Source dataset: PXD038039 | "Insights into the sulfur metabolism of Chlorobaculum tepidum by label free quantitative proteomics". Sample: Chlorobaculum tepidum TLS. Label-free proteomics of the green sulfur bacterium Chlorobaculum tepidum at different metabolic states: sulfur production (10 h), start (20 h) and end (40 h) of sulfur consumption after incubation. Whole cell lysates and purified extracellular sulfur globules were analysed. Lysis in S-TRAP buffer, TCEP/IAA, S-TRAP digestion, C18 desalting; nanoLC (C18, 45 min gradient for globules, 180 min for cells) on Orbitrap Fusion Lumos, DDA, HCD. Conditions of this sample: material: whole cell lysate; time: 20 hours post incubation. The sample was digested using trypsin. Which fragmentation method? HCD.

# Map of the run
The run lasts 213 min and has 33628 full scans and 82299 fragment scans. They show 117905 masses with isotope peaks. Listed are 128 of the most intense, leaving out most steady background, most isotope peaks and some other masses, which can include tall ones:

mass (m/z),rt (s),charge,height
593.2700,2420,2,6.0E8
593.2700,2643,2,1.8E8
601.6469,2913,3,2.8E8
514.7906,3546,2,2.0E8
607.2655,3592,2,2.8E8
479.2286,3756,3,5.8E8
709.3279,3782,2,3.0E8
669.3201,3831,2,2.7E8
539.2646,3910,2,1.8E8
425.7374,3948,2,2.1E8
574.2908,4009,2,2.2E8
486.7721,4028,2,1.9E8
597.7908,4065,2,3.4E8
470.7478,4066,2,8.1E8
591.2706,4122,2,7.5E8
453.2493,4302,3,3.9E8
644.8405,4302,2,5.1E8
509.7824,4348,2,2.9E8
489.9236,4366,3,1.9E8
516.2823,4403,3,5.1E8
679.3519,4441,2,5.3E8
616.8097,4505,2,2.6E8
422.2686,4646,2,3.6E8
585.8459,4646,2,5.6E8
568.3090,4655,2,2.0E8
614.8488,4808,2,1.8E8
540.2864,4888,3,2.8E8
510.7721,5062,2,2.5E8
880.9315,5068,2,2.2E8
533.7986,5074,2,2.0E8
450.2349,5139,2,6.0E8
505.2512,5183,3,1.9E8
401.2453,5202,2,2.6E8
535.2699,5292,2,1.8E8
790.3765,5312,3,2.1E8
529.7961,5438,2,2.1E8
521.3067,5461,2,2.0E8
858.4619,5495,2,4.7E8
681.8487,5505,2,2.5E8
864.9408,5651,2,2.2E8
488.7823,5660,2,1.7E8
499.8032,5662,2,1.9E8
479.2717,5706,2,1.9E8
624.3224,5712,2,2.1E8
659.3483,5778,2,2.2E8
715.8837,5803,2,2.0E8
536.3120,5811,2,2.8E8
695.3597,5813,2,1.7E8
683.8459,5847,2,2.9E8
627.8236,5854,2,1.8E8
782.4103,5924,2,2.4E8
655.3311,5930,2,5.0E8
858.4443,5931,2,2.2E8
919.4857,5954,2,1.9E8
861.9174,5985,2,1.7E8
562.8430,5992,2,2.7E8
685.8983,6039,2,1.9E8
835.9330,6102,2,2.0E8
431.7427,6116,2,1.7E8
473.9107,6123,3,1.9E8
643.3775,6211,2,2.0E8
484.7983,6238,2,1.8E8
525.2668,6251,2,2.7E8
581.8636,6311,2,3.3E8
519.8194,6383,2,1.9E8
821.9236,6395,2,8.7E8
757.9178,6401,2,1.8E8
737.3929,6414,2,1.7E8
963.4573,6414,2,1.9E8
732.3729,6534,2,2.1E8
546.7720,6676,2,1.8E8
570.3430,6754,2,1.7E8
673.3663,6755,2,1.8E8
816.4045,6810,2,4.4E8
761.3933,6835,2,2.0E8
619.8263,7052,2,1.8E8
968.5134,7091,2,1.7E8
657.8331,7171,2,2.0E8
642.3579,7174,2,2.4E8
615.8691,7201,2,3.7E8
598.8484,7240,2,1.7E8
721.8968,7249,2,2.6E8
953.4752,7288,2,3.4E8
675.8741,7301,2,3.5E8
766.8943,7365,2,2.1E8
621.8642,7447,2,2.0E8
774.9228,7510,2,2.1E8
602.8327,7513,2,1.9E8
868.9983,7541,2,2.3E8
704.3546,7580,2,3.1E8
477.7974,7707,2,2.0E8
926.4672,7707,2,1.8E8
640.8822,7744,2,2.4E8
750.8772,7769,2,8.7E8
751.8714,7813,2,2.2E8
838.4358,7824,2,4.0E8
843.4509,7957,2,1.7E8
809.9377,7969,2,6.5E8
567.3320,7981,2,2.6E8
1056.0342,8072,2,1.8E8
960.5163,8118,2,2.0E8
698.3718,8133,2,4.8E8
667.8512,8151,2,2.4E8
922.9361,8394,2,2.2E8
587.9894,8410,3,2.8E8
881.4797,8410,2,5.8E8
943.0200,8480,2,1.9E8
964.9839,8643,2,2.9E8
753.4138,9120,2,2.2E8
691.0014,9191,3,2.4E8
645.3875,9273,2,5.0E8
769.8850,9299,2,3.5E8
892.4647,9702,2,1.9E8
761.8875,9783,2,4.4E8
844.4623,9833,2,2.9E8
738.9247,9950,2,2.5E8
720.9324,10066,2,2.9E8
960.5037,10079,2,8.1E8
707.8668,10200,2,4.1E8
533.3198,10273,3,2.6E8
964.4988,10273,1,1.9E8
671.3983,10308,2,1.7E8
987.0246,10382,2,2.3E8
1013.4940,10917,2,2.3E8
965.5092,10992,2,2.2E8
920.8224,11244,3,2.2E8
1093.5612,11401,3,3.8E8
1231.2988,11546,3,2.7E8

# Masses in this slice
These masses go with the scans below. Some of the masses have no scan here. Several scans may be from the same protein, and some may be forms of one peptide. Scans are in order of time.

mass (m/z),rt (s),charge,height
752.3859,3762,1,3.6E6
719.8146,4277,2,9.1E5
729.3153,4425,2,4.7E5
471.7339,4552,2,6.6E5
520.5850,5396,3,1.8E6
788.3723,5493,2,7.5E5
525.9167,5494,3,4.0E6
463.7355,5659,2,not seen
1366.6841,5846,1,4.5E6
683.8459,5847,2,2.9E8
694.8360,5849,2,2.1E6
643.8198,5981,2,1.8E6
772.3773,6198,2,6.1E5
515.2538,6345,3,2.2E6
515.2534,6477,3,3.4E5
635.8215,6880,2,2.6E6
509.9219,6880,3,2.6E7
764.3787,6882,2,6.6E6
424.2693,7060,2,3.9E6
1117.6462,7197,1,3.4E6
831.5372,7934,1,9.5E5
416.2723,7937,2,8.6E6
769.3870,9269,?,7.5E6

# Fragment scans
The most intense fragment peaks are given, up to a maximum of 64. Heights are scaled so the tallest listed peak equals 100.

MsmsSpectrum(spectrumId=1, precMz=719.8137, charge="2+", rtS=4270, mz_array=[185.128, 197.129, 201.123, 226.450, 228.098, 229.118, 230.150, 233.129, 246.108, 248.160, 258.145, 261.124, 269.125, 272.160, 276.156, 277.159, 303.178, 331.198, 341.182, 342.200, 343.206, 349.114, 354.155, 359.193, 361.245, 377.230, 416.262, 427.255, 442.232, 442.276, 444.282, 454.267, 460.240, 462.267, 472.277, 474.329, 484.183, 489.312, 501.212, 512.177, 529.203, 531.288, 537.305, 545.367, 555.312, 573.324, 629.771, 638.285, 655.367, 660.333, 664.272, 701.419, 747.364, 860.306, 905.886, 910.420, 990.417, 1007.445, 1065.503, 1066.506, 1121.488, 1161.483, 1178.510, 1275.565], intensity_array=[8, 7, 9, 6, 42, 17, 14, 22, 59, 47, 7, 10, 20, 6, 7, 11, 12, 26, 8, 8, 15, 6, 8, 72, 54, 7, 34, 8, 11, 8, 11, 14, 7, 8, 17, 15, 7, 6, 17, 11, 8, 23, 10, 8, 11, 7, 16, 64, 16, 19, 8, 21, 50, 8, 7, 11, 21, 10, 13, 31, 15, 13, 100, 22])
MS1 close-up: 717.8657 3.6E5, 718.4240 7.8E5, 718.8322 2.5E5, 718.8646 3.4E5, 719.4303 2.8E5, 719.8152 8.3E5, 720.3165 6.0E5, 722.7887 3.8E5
Suggested sequence: YPGD[-18.0106]NYSEDLQR (highly likely)
Explained peaks:
1178.510 → y10
638.285 → y11(2+)
747.364 → y6
416.262 → y3
531.288 → y4
233.129 → a2
1275.565 → y11
660.333 → y5
501.212 → a5
629.771 → y11-NH3(2+)
1121.488 → y9
1161.483 → y10-NH3
303.178 → y2
512.177 → b5-NH3
910.420 → y7
1007.445 → y8-NH3
261.124 → b2
529.203 → b5

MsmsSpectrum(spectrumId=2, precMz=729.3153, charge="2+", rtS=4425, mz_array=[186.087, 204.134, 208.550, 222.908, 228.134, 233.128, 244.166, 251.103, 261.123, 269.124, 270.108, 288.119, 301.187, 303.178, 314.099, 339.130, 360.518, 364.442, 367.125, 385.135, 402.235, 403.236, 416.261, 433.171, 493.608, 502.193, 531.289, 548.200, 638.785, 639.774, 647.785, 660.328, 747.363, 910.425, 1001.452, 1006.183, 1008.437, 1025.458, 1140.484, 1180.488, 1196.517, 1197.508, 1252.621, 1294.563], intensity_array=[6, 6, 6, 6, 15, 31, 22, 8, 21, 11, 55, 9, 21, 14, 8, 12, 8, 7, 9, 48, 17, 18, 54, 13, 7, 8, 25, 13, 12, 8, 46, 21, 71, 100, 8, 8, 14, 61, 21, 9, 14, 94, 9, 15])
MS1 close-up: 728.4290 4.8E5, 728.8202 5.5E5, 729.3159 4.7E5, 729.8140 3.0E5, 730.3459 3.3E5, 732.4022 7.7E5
Against scan 1, the neutral mass is about 19.00 Da heavier. The peaks in common include that scan's b2, y2, y3, y4, y5, y6 and y7. Shifted by that mass, divided by the ion's charge: scan 1's b5 to 548.200, y9 to 1140.484, y10 to 1197.508, y11 to 1294.563, y11(2+) to 647.785.
Suggested sequence: YPGDN[+0.9840]YSEDLQR (almost certain)
Explained peaks:
910.425 → y7
1197.508 → y10
747.363 → y6
1025.458 → y8
270.108 → internal-PGD
416.261 → y3
385.135 → internal-PGDN[+0.9840]
647.785 → y11(2+)
233.128 → a2
531.289 → y4
1140.484 → y9
660.328 → y5
261.123 → b2
1294.563 → y11
1008.437 → y8-NH3
303.178 → y2
433.171 → b4
548.200 → b5
638.785 → y11-H2O(2+)
1180.488 → y10-NH3
251.103 → internal-YS

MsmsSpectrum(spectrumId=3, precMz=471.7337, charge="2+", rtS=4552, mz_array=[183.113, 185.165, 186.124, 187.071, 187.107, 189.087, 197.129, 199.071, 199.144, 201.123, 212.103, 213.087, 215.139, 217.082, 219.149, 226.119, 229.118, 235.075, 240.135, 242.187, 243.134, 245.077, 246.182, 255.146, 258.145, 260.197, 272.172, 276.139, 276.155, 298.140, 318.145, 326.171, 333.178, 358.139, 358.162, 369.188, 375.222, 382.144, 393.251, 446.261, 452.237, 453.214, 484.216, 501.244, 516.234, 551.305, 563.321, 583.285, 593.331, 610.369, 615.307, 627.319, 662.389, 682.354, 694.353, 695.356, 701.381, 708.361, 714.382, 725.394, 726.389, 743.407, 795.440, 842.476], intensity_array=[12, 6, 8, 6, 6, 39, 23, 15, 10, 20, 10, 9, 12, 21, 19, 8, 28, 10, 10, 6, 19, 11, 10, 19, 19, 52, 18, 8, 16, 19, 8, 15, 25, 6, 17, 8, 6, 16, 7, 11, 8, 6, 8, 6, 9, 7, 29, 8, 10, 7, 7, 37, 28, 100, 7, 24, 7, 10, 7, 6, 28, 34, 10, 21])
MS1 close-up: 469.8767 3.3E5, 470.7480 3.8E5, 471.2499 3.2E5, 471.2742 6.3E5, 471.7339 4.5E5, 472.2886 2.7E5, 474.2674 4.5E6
Suggested sequence: DTVSM[+15.9949]FVK (almost certain)
Explained peaks:
189.087 → a2
627.319 → y5
563.321 → y5-CH4SO
662.389 → y6-CH4SO
726.389 → y6
217.082 → b2
298.140 → b3-H2O
199.071 → b2-H2O
246.182 → y2
393.251 → y3
Probably mixed in: M[+15.9949]KQTAEDFLGEK (3+, m/z 471.56): b2 276.139, y2 276.155, y3 333.178, y4 446.261, y5 593.331, y6 708.361

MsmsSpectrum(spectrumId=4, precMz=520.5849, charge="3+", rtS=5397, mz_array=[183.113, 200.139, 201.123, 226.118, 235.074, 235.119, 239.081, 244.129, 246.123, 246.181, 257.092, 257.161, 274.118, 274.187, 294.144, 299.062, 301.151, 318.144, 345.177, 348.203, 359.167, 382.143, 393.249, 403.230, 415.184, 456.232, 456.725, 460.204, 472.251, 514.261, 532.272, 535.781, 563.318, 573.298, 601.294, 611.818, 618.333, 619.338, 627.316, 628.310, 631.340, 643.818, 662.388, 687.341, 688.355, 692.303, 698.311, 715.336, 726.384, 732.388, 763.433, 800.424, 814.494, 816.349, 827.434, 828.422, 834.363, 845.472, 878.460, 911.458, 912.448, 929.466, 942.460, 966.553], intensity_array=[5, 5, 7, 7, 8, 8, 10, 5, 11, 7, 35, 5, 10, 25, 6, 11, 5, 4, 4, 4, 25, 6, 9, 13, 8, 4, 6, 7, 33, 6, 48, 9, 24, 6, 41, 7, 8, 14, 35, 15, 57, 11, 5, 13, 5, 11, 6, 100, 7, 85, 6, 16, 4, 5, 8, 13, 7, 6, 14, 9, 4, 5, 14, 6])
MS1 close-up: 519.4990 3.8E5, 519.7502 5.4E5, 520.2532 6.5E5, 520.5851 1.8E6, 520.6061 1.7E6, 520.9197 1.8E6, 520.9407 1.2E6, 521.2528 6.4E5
Against scan 3, this peptide measures about 617.28 Da heavier. The peaks in common include that scan's y2, y3, y5 and y6. Shifted by that mass: that scan's b2 to 834.363 (b7 here).
Suggested sequence: AW[+15.9949]TDKDTVSM[+15.9949]FVK (more likely than not)
Explained peaks:
627.316 → y5
563.318 → y5-CH4SO
942.460 → y8
878.460 → y8-CH4SO
246.123 → a2
643.818 → y11(2+)
274.118 → b2
393.249 → y3
535.781 → y9(2+)
827.434 → y7
611.818 → y11-CH4SO(2+)
834.363 → b7
726.384 → y6
246.181 → y2
698.311 → b12-H2O(2+)
763.433 → y7-CH4SO
662.388 → y6-CH4SO
816.349 → b7-H2O

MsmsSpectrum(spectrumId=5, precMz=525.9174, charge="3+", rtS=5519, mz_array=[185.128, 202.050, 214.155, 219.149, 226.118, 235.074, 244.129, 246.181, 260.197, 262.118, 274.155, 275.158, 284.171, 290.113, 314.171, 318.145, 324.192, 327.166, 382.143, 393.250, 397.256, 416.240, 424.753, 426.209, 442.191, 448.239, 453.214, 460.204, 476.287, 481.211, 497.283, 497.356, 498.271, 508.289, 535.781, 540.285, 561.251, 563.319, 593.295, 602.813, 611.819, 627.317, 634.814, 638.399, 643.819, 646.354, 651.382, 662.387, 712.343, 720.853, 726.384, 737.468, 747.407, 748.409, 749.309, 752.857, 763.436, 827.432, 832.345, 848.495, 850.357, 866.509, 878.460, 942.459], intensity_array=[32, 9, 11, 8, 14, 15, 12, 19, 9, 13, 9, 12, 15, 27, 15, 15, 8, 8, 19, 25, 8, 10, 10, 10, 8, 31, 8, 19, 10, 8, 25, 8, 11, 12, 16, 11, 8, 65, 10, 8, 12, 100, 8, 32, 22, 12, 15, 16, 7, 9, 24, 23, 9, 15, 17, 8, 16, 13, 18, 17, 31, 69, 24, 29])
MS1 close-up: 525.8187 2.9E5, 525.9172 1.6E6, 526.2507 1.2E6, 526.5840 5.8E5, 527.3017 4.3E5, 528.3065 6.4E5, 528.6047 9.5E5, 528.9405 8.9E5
Compared with scan 3, this peptide measures about 633.28 Da heavier. Recurring here: scan 3's y2, y3, y5 and y6. Moved by the same mass: scan 3's b2 to 850.357 (b7 here).
Suggested sequence: AW[+31.9898]TDKDTVSM[+15.9949]FVK (highly likely)
Explained peaks:
627.317 → y5
563.319 → y5-CH4SO
850.357 → b7
942.459 → y8
290.113 → b2
393.250 → y3
726.384 → y6
878.460 → y8-CH4SO
643.819 → y11(2+)
382.143 → internal-SM[+15.9949]F
460.204 → internal-TDKD
246.181 → y2
832.345 → b7-H2O
749.309 → b6
662.387 → y6-CH4SO
763.436 → y7-CH4SO
535.781 → y9(2+)
827.432 → y7
262.118 → a2
611.819 → y11-CH4SO(2+)
540.285 → y4
476.287 → y4-CH4SO
593.295 → y10(2+)
720.853 → y12-CH4SO(2+)
634.814 → y11-H2O(2+)
481.211 → internal-VSM[+15.9949]F
752.857 → y12(2+)

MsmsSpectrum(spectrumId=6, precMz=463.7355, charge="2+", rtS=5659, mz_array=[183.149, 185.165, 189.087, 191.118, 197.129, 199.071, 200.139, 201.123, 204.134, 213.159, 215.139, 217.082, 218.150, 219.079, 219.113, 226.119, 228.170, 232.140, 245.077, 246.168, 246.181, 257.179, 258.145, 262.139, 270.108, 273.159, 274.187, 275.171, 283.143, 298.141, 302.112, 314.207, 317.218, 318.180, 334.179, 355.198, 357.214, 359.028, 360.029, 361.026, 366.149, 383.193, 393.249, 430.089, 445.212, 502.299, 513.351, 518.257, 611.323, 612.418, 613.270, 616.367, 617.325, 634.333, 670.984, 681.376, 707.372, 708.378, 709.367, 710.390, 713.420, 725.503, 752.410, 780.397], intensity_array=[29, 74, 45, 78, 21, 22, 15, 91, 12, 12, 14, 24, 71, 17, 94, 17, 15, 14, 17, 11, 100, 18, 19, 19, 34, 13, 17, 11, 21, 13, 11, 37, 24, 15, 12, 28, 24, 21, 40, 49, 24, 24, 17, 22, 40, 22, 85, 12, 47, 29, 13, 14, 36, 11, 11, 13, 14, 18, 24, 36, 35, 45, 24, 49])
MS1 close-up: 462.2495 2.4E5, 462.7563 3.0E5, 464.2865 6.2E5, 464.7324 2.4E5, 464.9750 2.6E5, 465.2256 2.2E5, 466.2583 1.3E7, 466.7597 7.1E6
Against scan 3, this peptide measures about 16.00 Da lighter. The peaks in common include that scan's b2, y2 and y3. Shifted by that mass: scan 3's y5 to 611.323, y6 to 710.390.
Suggested sequence: DTVSMFVK (highly likely)
Explained peaks:
246.181 → y2
611.323 → y5
189.087 → a2
710.390 → y6
217.082 → b2
199.071 → b2-H2O
393.249 → y3
228.170 → y2-H2O
298.141 → b3-H2O
Probably mixed in: SLLVPIKR (2+, m/z 463.31): b2 201.123, b3 314.207, y4 513.351, y5 612.418, y6 725.503

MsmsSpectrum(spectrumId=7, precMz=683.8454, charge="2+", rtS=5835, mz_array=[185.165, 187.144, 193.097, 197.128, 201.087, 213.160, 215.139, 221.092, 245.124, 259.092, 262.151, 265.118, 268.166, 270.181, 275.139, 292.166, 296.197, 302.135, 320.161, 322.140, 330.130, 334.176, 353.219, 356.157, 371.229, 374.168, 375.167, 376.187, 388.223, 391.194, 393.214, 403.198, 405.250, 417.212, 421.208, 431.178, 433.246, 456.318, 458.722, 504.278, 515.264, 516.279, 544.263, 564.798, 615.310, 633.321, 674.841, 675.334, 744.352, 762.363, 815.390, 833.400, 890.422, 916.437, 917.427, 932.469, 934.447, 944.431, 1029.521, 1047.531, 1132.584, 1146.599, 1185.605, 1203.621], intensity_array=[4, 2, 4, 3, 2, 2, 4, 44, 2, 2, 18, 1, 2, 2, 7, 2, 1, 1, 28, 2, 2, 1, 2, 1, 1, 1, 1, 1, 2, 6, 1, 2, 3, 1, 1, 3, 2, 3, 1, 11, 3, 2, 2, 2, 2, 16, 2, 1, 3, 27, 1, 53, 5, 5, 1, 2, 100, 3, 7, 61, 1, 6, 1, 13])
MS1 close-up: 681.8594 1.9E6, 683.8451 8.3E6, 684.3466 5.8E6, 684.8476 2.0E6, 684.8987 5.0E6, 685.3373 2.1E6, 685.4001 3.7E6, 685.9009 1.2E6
Suggested sequence: YGVLTAEEIESR (almost certain)
Explained peaks:
934.447 → y8
1047.531 → y9
833.400 → y7
221.092 → b2
320.161 → b3
762.363 → y6
262.151 → y2
633.321 → y5
1203.621 → y11
504.278 → y4
1029.521 → y9-H2O
1146.599 → y10
391.194 → y3
916.437 → y8-H2O
193.097 → a2
185.165 → internal-VL-CO
215.139 → internal-LT
197.128 → internal-LT-H2O
744.352 → y6-H2O
515.264 → y9-H2O(2+)
405.250 → a4
431.178 → internal-TAEE
187.144 → internal-LT-CO
292.166 → a3
270.181 → internal-GVL
245.124 → y2-NH3
674.841 → prec-H2O(2+)
330.130 → internal-AEE
615.310 → y5-H2O
564.798 → y10-H2O(2+)
259.092 → internal-EE
516.279 → b5-H2O
201.087 → internal-AE
213.160 → internal-VL
433.246 → b4
917.427 → y8-NH3
675.334 → prec-NH3(2+)
458.722 → y8-H2O(2+)
815.390 → y7-H2O
371.229 → internal-GVLT
302.135 → internal-TAE
1185.605 → y11-H2O
374.168 → y3-NH3

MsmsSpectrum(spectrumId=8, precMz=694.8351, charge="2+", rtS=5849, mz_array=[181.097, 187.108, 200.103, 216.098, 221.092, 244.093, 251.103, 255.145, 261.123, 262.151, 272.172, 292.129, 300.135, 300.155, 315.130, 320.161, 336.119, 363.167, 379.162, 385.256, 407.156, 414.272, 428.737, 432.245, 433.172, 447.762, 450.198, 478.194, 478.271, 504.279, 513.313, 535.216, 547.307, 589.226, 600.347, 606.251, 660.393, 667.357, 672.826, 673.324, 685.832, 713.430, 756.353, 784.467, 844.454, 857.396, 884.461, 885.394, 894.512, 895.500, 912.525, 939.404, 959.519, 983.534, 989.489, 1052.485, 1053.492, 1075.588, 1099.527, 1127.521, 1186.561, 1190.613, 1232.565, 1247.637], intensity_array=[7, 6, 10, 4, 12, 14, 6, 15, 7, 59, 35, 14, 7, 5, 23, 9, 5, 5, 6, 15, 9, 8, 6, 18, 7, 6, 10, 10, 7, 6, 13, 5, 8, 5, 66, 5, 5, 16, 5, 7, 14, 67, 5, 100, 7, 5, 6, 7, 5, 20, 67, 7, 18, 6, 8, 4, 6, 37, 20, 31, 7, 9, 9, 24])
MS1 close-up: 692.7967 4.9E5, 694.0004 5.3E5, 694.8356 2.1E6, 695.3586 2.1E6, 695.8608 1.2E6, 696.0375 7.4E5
Suggested sequence: not identified

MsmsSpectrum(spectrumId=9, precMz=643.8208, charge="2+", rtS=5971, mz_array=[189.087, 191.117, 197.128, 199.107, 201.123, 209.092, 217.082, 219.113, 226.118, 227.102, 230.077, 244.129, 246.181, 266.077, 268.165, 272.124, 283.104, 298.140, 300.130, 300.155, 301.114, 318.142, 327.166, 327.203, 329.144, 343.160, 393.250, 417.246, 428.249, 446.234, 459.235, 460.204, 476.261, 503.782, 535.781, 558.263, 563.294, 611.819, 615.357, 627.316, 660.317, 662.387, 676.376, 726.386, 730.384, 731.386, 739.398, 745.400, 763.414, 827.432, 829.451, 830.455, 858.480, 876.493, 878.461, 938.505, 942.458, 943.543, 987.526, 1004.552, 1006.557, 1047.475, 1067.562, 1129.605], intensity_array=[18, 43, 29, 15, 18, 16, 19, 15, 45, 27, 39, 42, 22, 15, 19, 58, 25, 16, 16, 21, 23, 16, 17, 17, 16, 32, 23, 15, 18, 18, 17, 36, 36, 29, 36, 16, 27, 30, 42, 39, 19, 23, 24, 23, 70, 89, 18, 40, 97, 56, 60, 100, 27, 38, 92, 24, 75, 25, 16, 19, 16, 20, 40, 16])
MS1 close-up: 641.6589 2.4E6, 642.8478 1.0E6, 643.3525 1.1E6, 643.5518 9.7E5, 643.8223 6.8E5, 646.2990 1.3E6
Compared with scan 3, this peptide measures about 344.17 Da heavier. The peaks in common include that scan's y2, y3, y5 and y6.
Suggested sequence: TDKDTVSM[+15.9949]FVK (almost certain)
Explained peaks:
878.461 → y8-CH4SO
942.458 → y8
272.124 → b5-H2O(2+)
827.432 → y7
627.316 → y5
535.781 → y9(2+)
460.204 → b4
611.819 → prec-CH4SO(2+)
503.782 → y9-CH4SO(2+)
662.387 → y6-CH4SO
726.386 → y6
393.250 → y3
246.181 → y2
217.082 → b2
660.317 → b6
189.087 → a2
327.166 → b3-H2O
1006.557 → y9-CH4SO

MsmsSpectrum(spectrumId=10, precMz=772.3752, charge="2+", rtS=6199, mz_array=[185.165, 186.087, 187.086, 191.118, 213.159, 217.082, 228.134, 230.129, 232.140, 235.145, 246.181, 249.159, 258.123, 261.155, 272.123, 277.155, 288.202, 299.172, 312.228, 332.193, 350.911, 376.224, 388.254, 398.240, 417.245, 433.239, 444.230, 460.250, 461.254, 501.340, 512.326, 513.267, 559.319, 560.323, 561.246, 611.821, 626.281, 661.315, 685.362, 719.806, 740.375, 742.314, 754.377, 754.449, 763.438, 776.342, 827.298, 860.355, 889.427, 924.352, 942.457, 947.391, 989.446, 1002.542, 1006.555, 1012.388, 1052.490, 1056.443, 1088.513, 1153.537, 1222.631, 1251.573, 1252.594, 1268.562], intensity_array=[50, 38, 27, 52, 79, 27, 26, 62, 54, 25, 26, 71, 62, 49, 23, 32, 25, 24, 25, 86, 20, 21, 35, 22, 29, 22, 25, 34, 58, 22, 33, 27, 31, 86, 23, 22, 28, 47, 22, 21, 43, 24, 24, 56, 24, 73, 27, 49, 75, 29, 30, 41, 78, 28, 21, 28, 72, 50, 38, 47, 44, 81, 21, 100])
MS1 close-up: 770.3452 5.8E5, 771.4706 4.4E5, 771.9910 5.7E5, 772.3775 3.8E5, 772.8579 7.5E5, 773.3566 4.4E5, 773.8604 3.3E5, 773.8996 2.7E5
Against scan 5, this peptide measures about 31.99 Da lighter. Shared peaks include scan 5's y2 and y8. Moved by the same mass: scan 5's b2 to 258.123.
Suggested sequence: AWTDKDTVSM[+15.9949]FVK (highly likely)
Explained peaks:
230.129 → a2
258.123 → b2
1222.631 → y11-CH4SO
740.375 → prec-CH4SO(2+)
942.457 → y8
246.181 → y2
763.438 → y7-CH4SO
376.224 → y3-NH3
1006.555 → y9-CH4SO
Probably mixed in: IYDTYIDEDELR (2+, m/z 772.86): b2 277.155, y2 288.202, y3 417.245, y5 661.315, y6 776.342, y7 889.427, y8 1052.490, y9 1153.537, y10 1268.562

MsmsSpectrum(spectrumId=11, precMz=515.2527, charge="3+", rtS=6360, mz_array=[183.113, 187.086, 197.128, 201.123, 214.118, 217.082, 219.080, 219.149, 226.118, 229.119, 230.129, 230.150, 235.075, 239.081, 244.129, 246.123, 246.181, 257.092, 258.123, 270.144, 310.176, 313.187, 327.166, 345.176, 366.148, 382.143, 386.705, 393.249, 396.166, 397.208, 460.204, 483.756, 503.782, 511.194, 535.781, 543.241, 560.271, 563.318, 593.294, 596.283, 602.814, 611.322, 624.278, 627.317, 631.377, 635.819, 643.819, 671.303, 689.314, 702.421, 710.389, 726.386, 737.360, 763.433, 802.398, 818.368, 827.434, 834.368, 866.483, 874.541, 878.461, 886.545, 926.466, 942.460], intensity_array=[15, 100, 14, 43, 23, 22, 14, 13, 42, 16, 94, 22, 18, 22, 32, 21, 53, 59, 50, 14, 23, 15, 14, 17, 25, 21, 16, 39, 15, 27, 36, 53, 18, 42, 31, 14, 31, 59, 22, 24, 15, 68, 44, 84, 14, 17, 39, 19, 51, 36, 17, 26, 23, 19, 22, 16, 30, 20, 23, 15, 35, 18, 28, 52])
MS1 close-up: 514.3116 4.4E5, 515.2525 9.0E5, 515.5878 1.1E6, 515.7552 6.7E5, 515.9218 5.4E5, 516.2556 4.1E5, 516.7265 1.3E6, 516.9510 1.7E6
The same neutral mass as scan 10, in a different charge state, but 3 min later. Recurring here: scan 10's b2, y2 and y8.
Suggested sequence: AWTDKDTVSM[+15.9949]FVK (almost certain)
Explained peaks:
230.129 → a2
627.317 → y5
563.318 → y5-CH4SO
246.181 → y2
942.460 → y8
258.123 → b2
643.819 → y11(2+)
393.249 → y3
460.204 → internal-TDKD
878.461 → y8-CH4SO
535.781 → y9(2+)
827.434 → y7
726.386 → y6
593.294 → y10(2+)
382.143 → internal-SM[+15.9949]F
763.433 → y7-CH4SO
503.782 → y9-CH4SO(2+)
345.176 → internal-TDK
818.368 → b7
197.128 → y3(2+)
327.166 → internal-TDK-H2O

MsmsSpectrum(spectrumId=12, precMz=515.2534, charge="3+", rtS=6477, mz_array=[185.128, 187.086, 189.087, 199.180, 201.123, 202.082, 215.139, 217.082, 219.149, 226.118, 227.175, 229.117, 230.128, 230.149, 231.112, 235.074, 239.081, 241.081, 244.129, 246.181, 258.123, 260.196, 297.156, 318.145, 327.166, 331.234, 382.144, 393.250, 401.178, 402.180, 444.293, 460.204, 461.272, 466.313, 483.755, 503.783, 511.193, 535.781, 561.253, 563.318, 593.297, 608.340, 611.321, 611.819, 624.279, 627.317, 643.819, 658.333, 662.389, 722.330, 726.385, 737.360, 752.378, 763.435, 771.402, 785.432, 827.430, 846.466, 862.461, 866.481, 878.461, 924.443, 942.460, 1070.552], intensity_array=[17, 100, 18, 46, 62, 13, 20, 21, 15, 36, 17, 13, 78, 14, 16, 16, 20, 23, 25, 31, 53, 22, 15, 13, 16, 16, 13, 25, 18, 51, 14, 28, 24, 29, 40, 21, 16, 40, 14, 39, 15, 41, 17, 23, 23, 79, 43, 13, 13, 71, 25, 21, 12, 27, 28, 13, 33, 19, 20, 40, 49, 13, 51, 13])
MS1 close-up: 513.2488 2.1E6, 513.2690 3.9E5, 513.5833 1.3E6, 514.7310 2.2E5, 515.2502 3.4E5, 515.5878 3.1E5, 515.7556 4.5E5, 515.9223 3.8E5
Same precursor as scan 11, but 2 min later. Shared peaks include that scan's y3, y5, y6, y7, y8, y9(2+), y10(2+) and y11(2+).
Suggested sequence: AWTDKDTVSM[+15.9949]FVK (almost certain)
Explained peaks:
627.317 → y5
230.128 → a2
258.123 → b2
942.460 → y8
878.461 → y8-CH4SO
643.819 → y11(2+)
535.781 → y9(2+)
563.318 → y5-CH4SO
827.430 → y7
246.181 → y2
460.204 → internal-TDKD
763.435 → y7-CH4SO
393.250 → y3
726.385 → y6
611.819 → y11-CH4SO(2+)
503.783 → y9-CH4SO(2+)
401.178 → b7-NH3(2+)
593.297 → y10(2+)
924.443 → y8-H2O
382.144 → internal-SM[+15.9949]F
662.389 → y6-CH4SO
1070.552 → y9

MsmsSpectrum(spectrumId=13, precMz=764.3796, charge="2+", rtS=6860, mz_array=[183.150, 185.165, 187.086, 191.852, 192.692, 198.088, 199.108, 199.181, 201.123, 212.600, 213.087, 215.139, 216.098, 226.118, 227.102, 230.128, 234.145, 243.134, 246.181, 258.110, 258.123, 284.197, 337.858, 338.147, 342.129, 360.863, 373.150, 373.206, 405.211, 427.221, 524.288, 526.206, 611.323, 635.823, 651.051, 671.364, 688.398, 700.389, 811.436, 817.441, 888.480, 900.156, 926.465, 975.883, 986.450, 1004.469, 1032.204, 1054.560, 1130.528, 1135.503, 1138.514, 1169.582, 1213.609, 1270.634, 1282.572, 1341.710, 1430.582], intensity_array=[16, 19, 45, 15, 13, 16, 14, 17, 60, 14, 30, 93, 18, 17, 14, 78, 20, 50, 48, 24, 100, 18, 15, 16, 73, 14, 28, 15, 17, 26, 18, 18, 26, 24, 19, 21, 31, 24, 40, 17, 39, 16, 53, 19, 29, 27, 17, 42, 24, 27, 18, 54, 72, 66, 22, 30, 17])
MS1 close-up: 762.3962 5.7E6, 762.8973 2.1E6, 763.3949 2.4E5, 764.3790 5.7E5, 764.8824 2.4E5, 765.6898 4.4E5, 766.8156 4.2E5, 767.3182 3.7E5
Compared with scan 10, this peptide measures about 15.99 Da lighter. Recurring here: scan 10's b2 and y2. Moved by the same mass: scan 10's y8 to 926.465.
Suggested sequence: AWTDKDTVSMFVK (almost certain)
Explained peaks:
258.123 → b2
230.128 → a2
1270.634 → y11
1169.582 → y10
926.465 → y8
246.181 → y2
1054.560 → y9
811.436 → y7
986.450 → b9-H2O
1135.503 → b10
1004.469 → b9
611.323 → y5
635.823 → y11(2+)
1282.572 → b11
524.288 → y4

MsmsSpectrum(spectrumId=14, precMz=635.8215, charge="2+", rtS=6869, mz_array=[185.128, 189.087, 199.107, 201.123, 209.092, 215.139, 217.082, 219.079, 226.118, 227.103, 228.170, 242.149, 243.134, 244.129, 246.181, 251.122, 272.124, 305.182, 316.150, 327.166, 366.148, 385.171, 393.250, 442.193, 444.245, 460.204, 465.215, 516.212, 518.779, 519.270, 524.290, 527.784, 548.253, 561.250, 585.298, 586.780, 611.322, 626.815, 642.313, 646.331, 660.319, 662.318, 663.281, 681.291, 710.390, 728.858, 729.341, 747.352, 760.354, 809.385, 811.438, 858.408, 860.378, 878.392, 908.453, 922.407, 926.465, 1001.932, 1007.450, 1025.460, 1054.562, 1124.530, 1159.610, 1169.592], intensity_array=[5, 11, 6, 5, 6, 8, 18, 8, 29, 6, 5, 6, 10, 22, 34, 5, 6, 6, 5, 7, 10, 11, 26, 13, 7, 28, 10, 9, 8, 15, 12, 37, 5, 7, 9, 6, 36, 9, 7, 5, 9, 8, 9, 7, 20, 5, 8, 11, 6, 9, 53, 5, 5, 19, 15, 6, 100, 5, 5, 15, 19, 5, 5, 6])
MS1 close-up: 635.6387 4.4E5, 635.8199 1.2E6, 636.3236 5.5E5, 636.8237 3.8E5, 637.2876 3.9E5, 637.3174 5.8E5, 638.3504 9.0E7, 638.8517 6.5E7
Against scan 9, the neutral mass is about 16.00 Da lighter. Recurring here: scan 9's b2, b4, b6, y2 and y3. Moved by the same mass, divided by the ion's charge: scan 9's y5 to 611.322, y6 to 710.390, y7 to 811.438, y8 to 926.465, y9(2+) to 527.784.
Suggested sequence: TDKDTVSMFVK (almost certain)
Explained peaks:
926.465 → y8
811.438 → y7
527.784 → y9(2+)
611.322 → y5
246.181 → y2
460.204 → b4
393.250 → y3
244.129 → internal-DK
710.390 → y6
1054.562 → y9
878.392 → b8
217.082 → b2
1025.460 → b9
908.453 → y8-H2O
519.270 → y9-NH3(2+)
442.193 → b4-H2O
524.290 → y4
747.352 → b7
189.087 → a2
366.148 → internal-SMF
465.215 → internal-VSMF
626.815 → prec-H2O(2+)
660.319 → b6
585.298 → y10(2+)
219.079 → internal-SM
518.779 → y9-H2O(2+)
729.341 → b7-H2O
327.166 → b3-H2O
444.245 → internal-KDTV
642.313 → b6-H2O
561.250 → b5
1169.592 → y10
272.124 → b5-H2O(2+)
228.170 → y2-H2O
860.378 → b8-H2O
316.150 → internal-DTV
201.123 → internal-TV
1007.450 → b9-H2O
1124.530 → b10

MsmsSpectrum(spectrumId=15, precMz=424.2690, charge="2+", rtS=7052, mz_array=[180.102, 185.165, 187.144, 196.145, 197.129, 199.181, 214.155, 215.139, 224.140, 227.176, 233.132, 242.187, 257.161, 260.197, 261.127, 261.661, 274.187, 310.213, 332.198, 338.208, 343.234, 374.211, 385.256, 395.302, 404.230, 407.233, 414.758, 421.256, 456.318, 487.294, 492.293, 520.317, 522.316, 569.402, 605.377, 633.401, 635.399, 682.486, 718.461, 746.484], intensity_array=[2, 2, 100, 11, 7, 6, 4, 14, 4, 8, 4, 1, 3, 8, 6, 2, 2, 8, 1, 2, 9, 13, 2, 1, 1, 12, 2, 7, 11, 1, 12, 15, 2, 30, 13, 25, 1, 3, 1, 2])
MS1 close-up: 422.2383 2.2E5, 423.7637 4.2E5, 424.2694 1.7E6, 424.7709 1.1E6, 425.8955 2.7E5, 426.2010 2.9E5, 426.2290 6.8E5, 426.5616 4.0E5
Suggested sequence: TLLLM[+15.9949]IK (almost certain)
Explained peaks:
187.144 → a2
569.402 → y5-CH4SO
633.401 → y5
520.317 → y4
215.139 → b2
374.211 → internal-LLM[+15.9949]
407.233 → y3
456.318 → y4-CH4SO
343.234 → y3-CH4SO
260.197 → y2
310.213 → b3-H2O
227.176 → internal-LL
197.129 → b2-H2O
199.181 → internal-LL-CO
261.127 → internal-LM[+15.9949]
233.132 → internal-LM[+15.9949]-CO
682.486 → y6-CH4SO
746.484 → y6
242.187 → y2-H2O
487.294 → internal-LLLM[+15.9949]

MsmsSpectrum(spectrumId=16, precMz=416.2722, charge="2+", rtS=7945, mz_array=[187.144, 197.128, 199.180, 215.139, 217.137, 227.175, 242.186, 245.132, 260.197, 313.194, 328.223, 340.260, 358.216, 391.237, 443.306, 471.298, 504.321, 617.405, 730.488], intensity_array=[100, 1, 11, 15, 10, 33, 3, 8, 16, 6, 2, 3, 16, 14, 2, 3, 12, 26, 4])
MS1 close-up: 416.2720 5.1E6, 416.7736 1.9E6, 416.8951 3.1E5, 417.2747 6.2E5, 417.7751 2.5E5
Compared with scan 15, the neutral mass is about 15.99 Da lighter. The peaks in common include scan 15's b2 and y2. Shifted by that mass: that scan's y3 to 391.237, y4 to 504.321, y5 to 617.405, y6 to 730.488.
Suggested sequence: TLLLMIK (almost certain)
Explained peaks:
187.144 → a2
227.175 → internal-LL
617.405 → y5
260.197 → y2
358.216 → internal-LLM
215.139 → b2
391.237 → y3
504.321 → y4
199.180 → internal-LL-CO
217.137 → internal-LM-CO
245.132 → internal-LM
730.488 → y6
340.260 → internal-LLL
471.298 → internal-LLLM
242.186 → y2-H2O
328.223 → b3
197.128 → b2-H2O

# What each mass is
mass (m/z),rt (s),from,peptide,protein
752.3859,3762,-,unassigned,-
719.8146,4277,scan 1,YPGD[-18.0106]NYSEDLQR,glnA
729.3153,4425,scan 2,YPGDN[+0.9840]YSEDLQR,glnA
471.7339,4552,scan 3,DTVSM[+15.9949]FVK,glnA
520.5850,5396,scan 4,AW[+15.9949]TDKDTVSM[+15.9949]FVK (uncertain),"glnA, if the peptide is right"
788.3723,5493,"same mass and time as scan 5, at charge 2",AW[+31.9898]TDKDTVSM[+15.9949]FVK,glnA
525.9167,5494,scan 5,AW[+31.9898]TDKDTVSM[+15.9949]FVK,glnA
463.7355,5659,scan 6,DTVSMFVK,glnA
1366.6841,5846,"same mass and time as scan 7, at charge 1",YGVLTAEEIESR,glnA
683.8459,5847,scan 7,YGVLTAEEIESR,glnA
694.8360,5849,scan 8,unassigned,-
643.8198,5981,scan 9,TDKDTVSM[+15.9949]FVK,glnA
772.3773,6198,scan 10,AWTDKDTVSM[+15.9949]FVK,glnA
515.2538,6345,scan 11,AWTDKDTVSM[+15.9949]FVK,glnA
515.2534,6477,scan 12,AWTDKDTVSM[+15.9949]FVK,glnA
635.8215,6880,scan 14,TDKDTVSMFVK,glnA
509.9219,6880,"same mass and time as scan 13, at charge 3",AWTDKDTVSMFVK,glnA
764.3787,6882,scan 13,AWTDKDTVSMFVK,glnA
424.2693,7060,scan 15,TLLLM[+15.9949]IK,glnA
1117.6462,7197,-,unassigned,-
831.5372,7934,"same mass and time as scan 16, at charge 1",TLLLMIK,glnA
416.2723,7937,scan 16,TLLLMIK,glnA
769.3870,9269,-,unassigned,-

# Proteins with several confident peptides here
- Scans 1, 2, 3, 5, 6, 7, 9, 10, 11, 12, 13, 14, 15 and 16: 6 peptides of Glutamine synthetase (glnA, Q8KCK4). These scans cover residues 518-529, 548-572 and 590-596 of its 714 residues. Scan 4 may belong here too.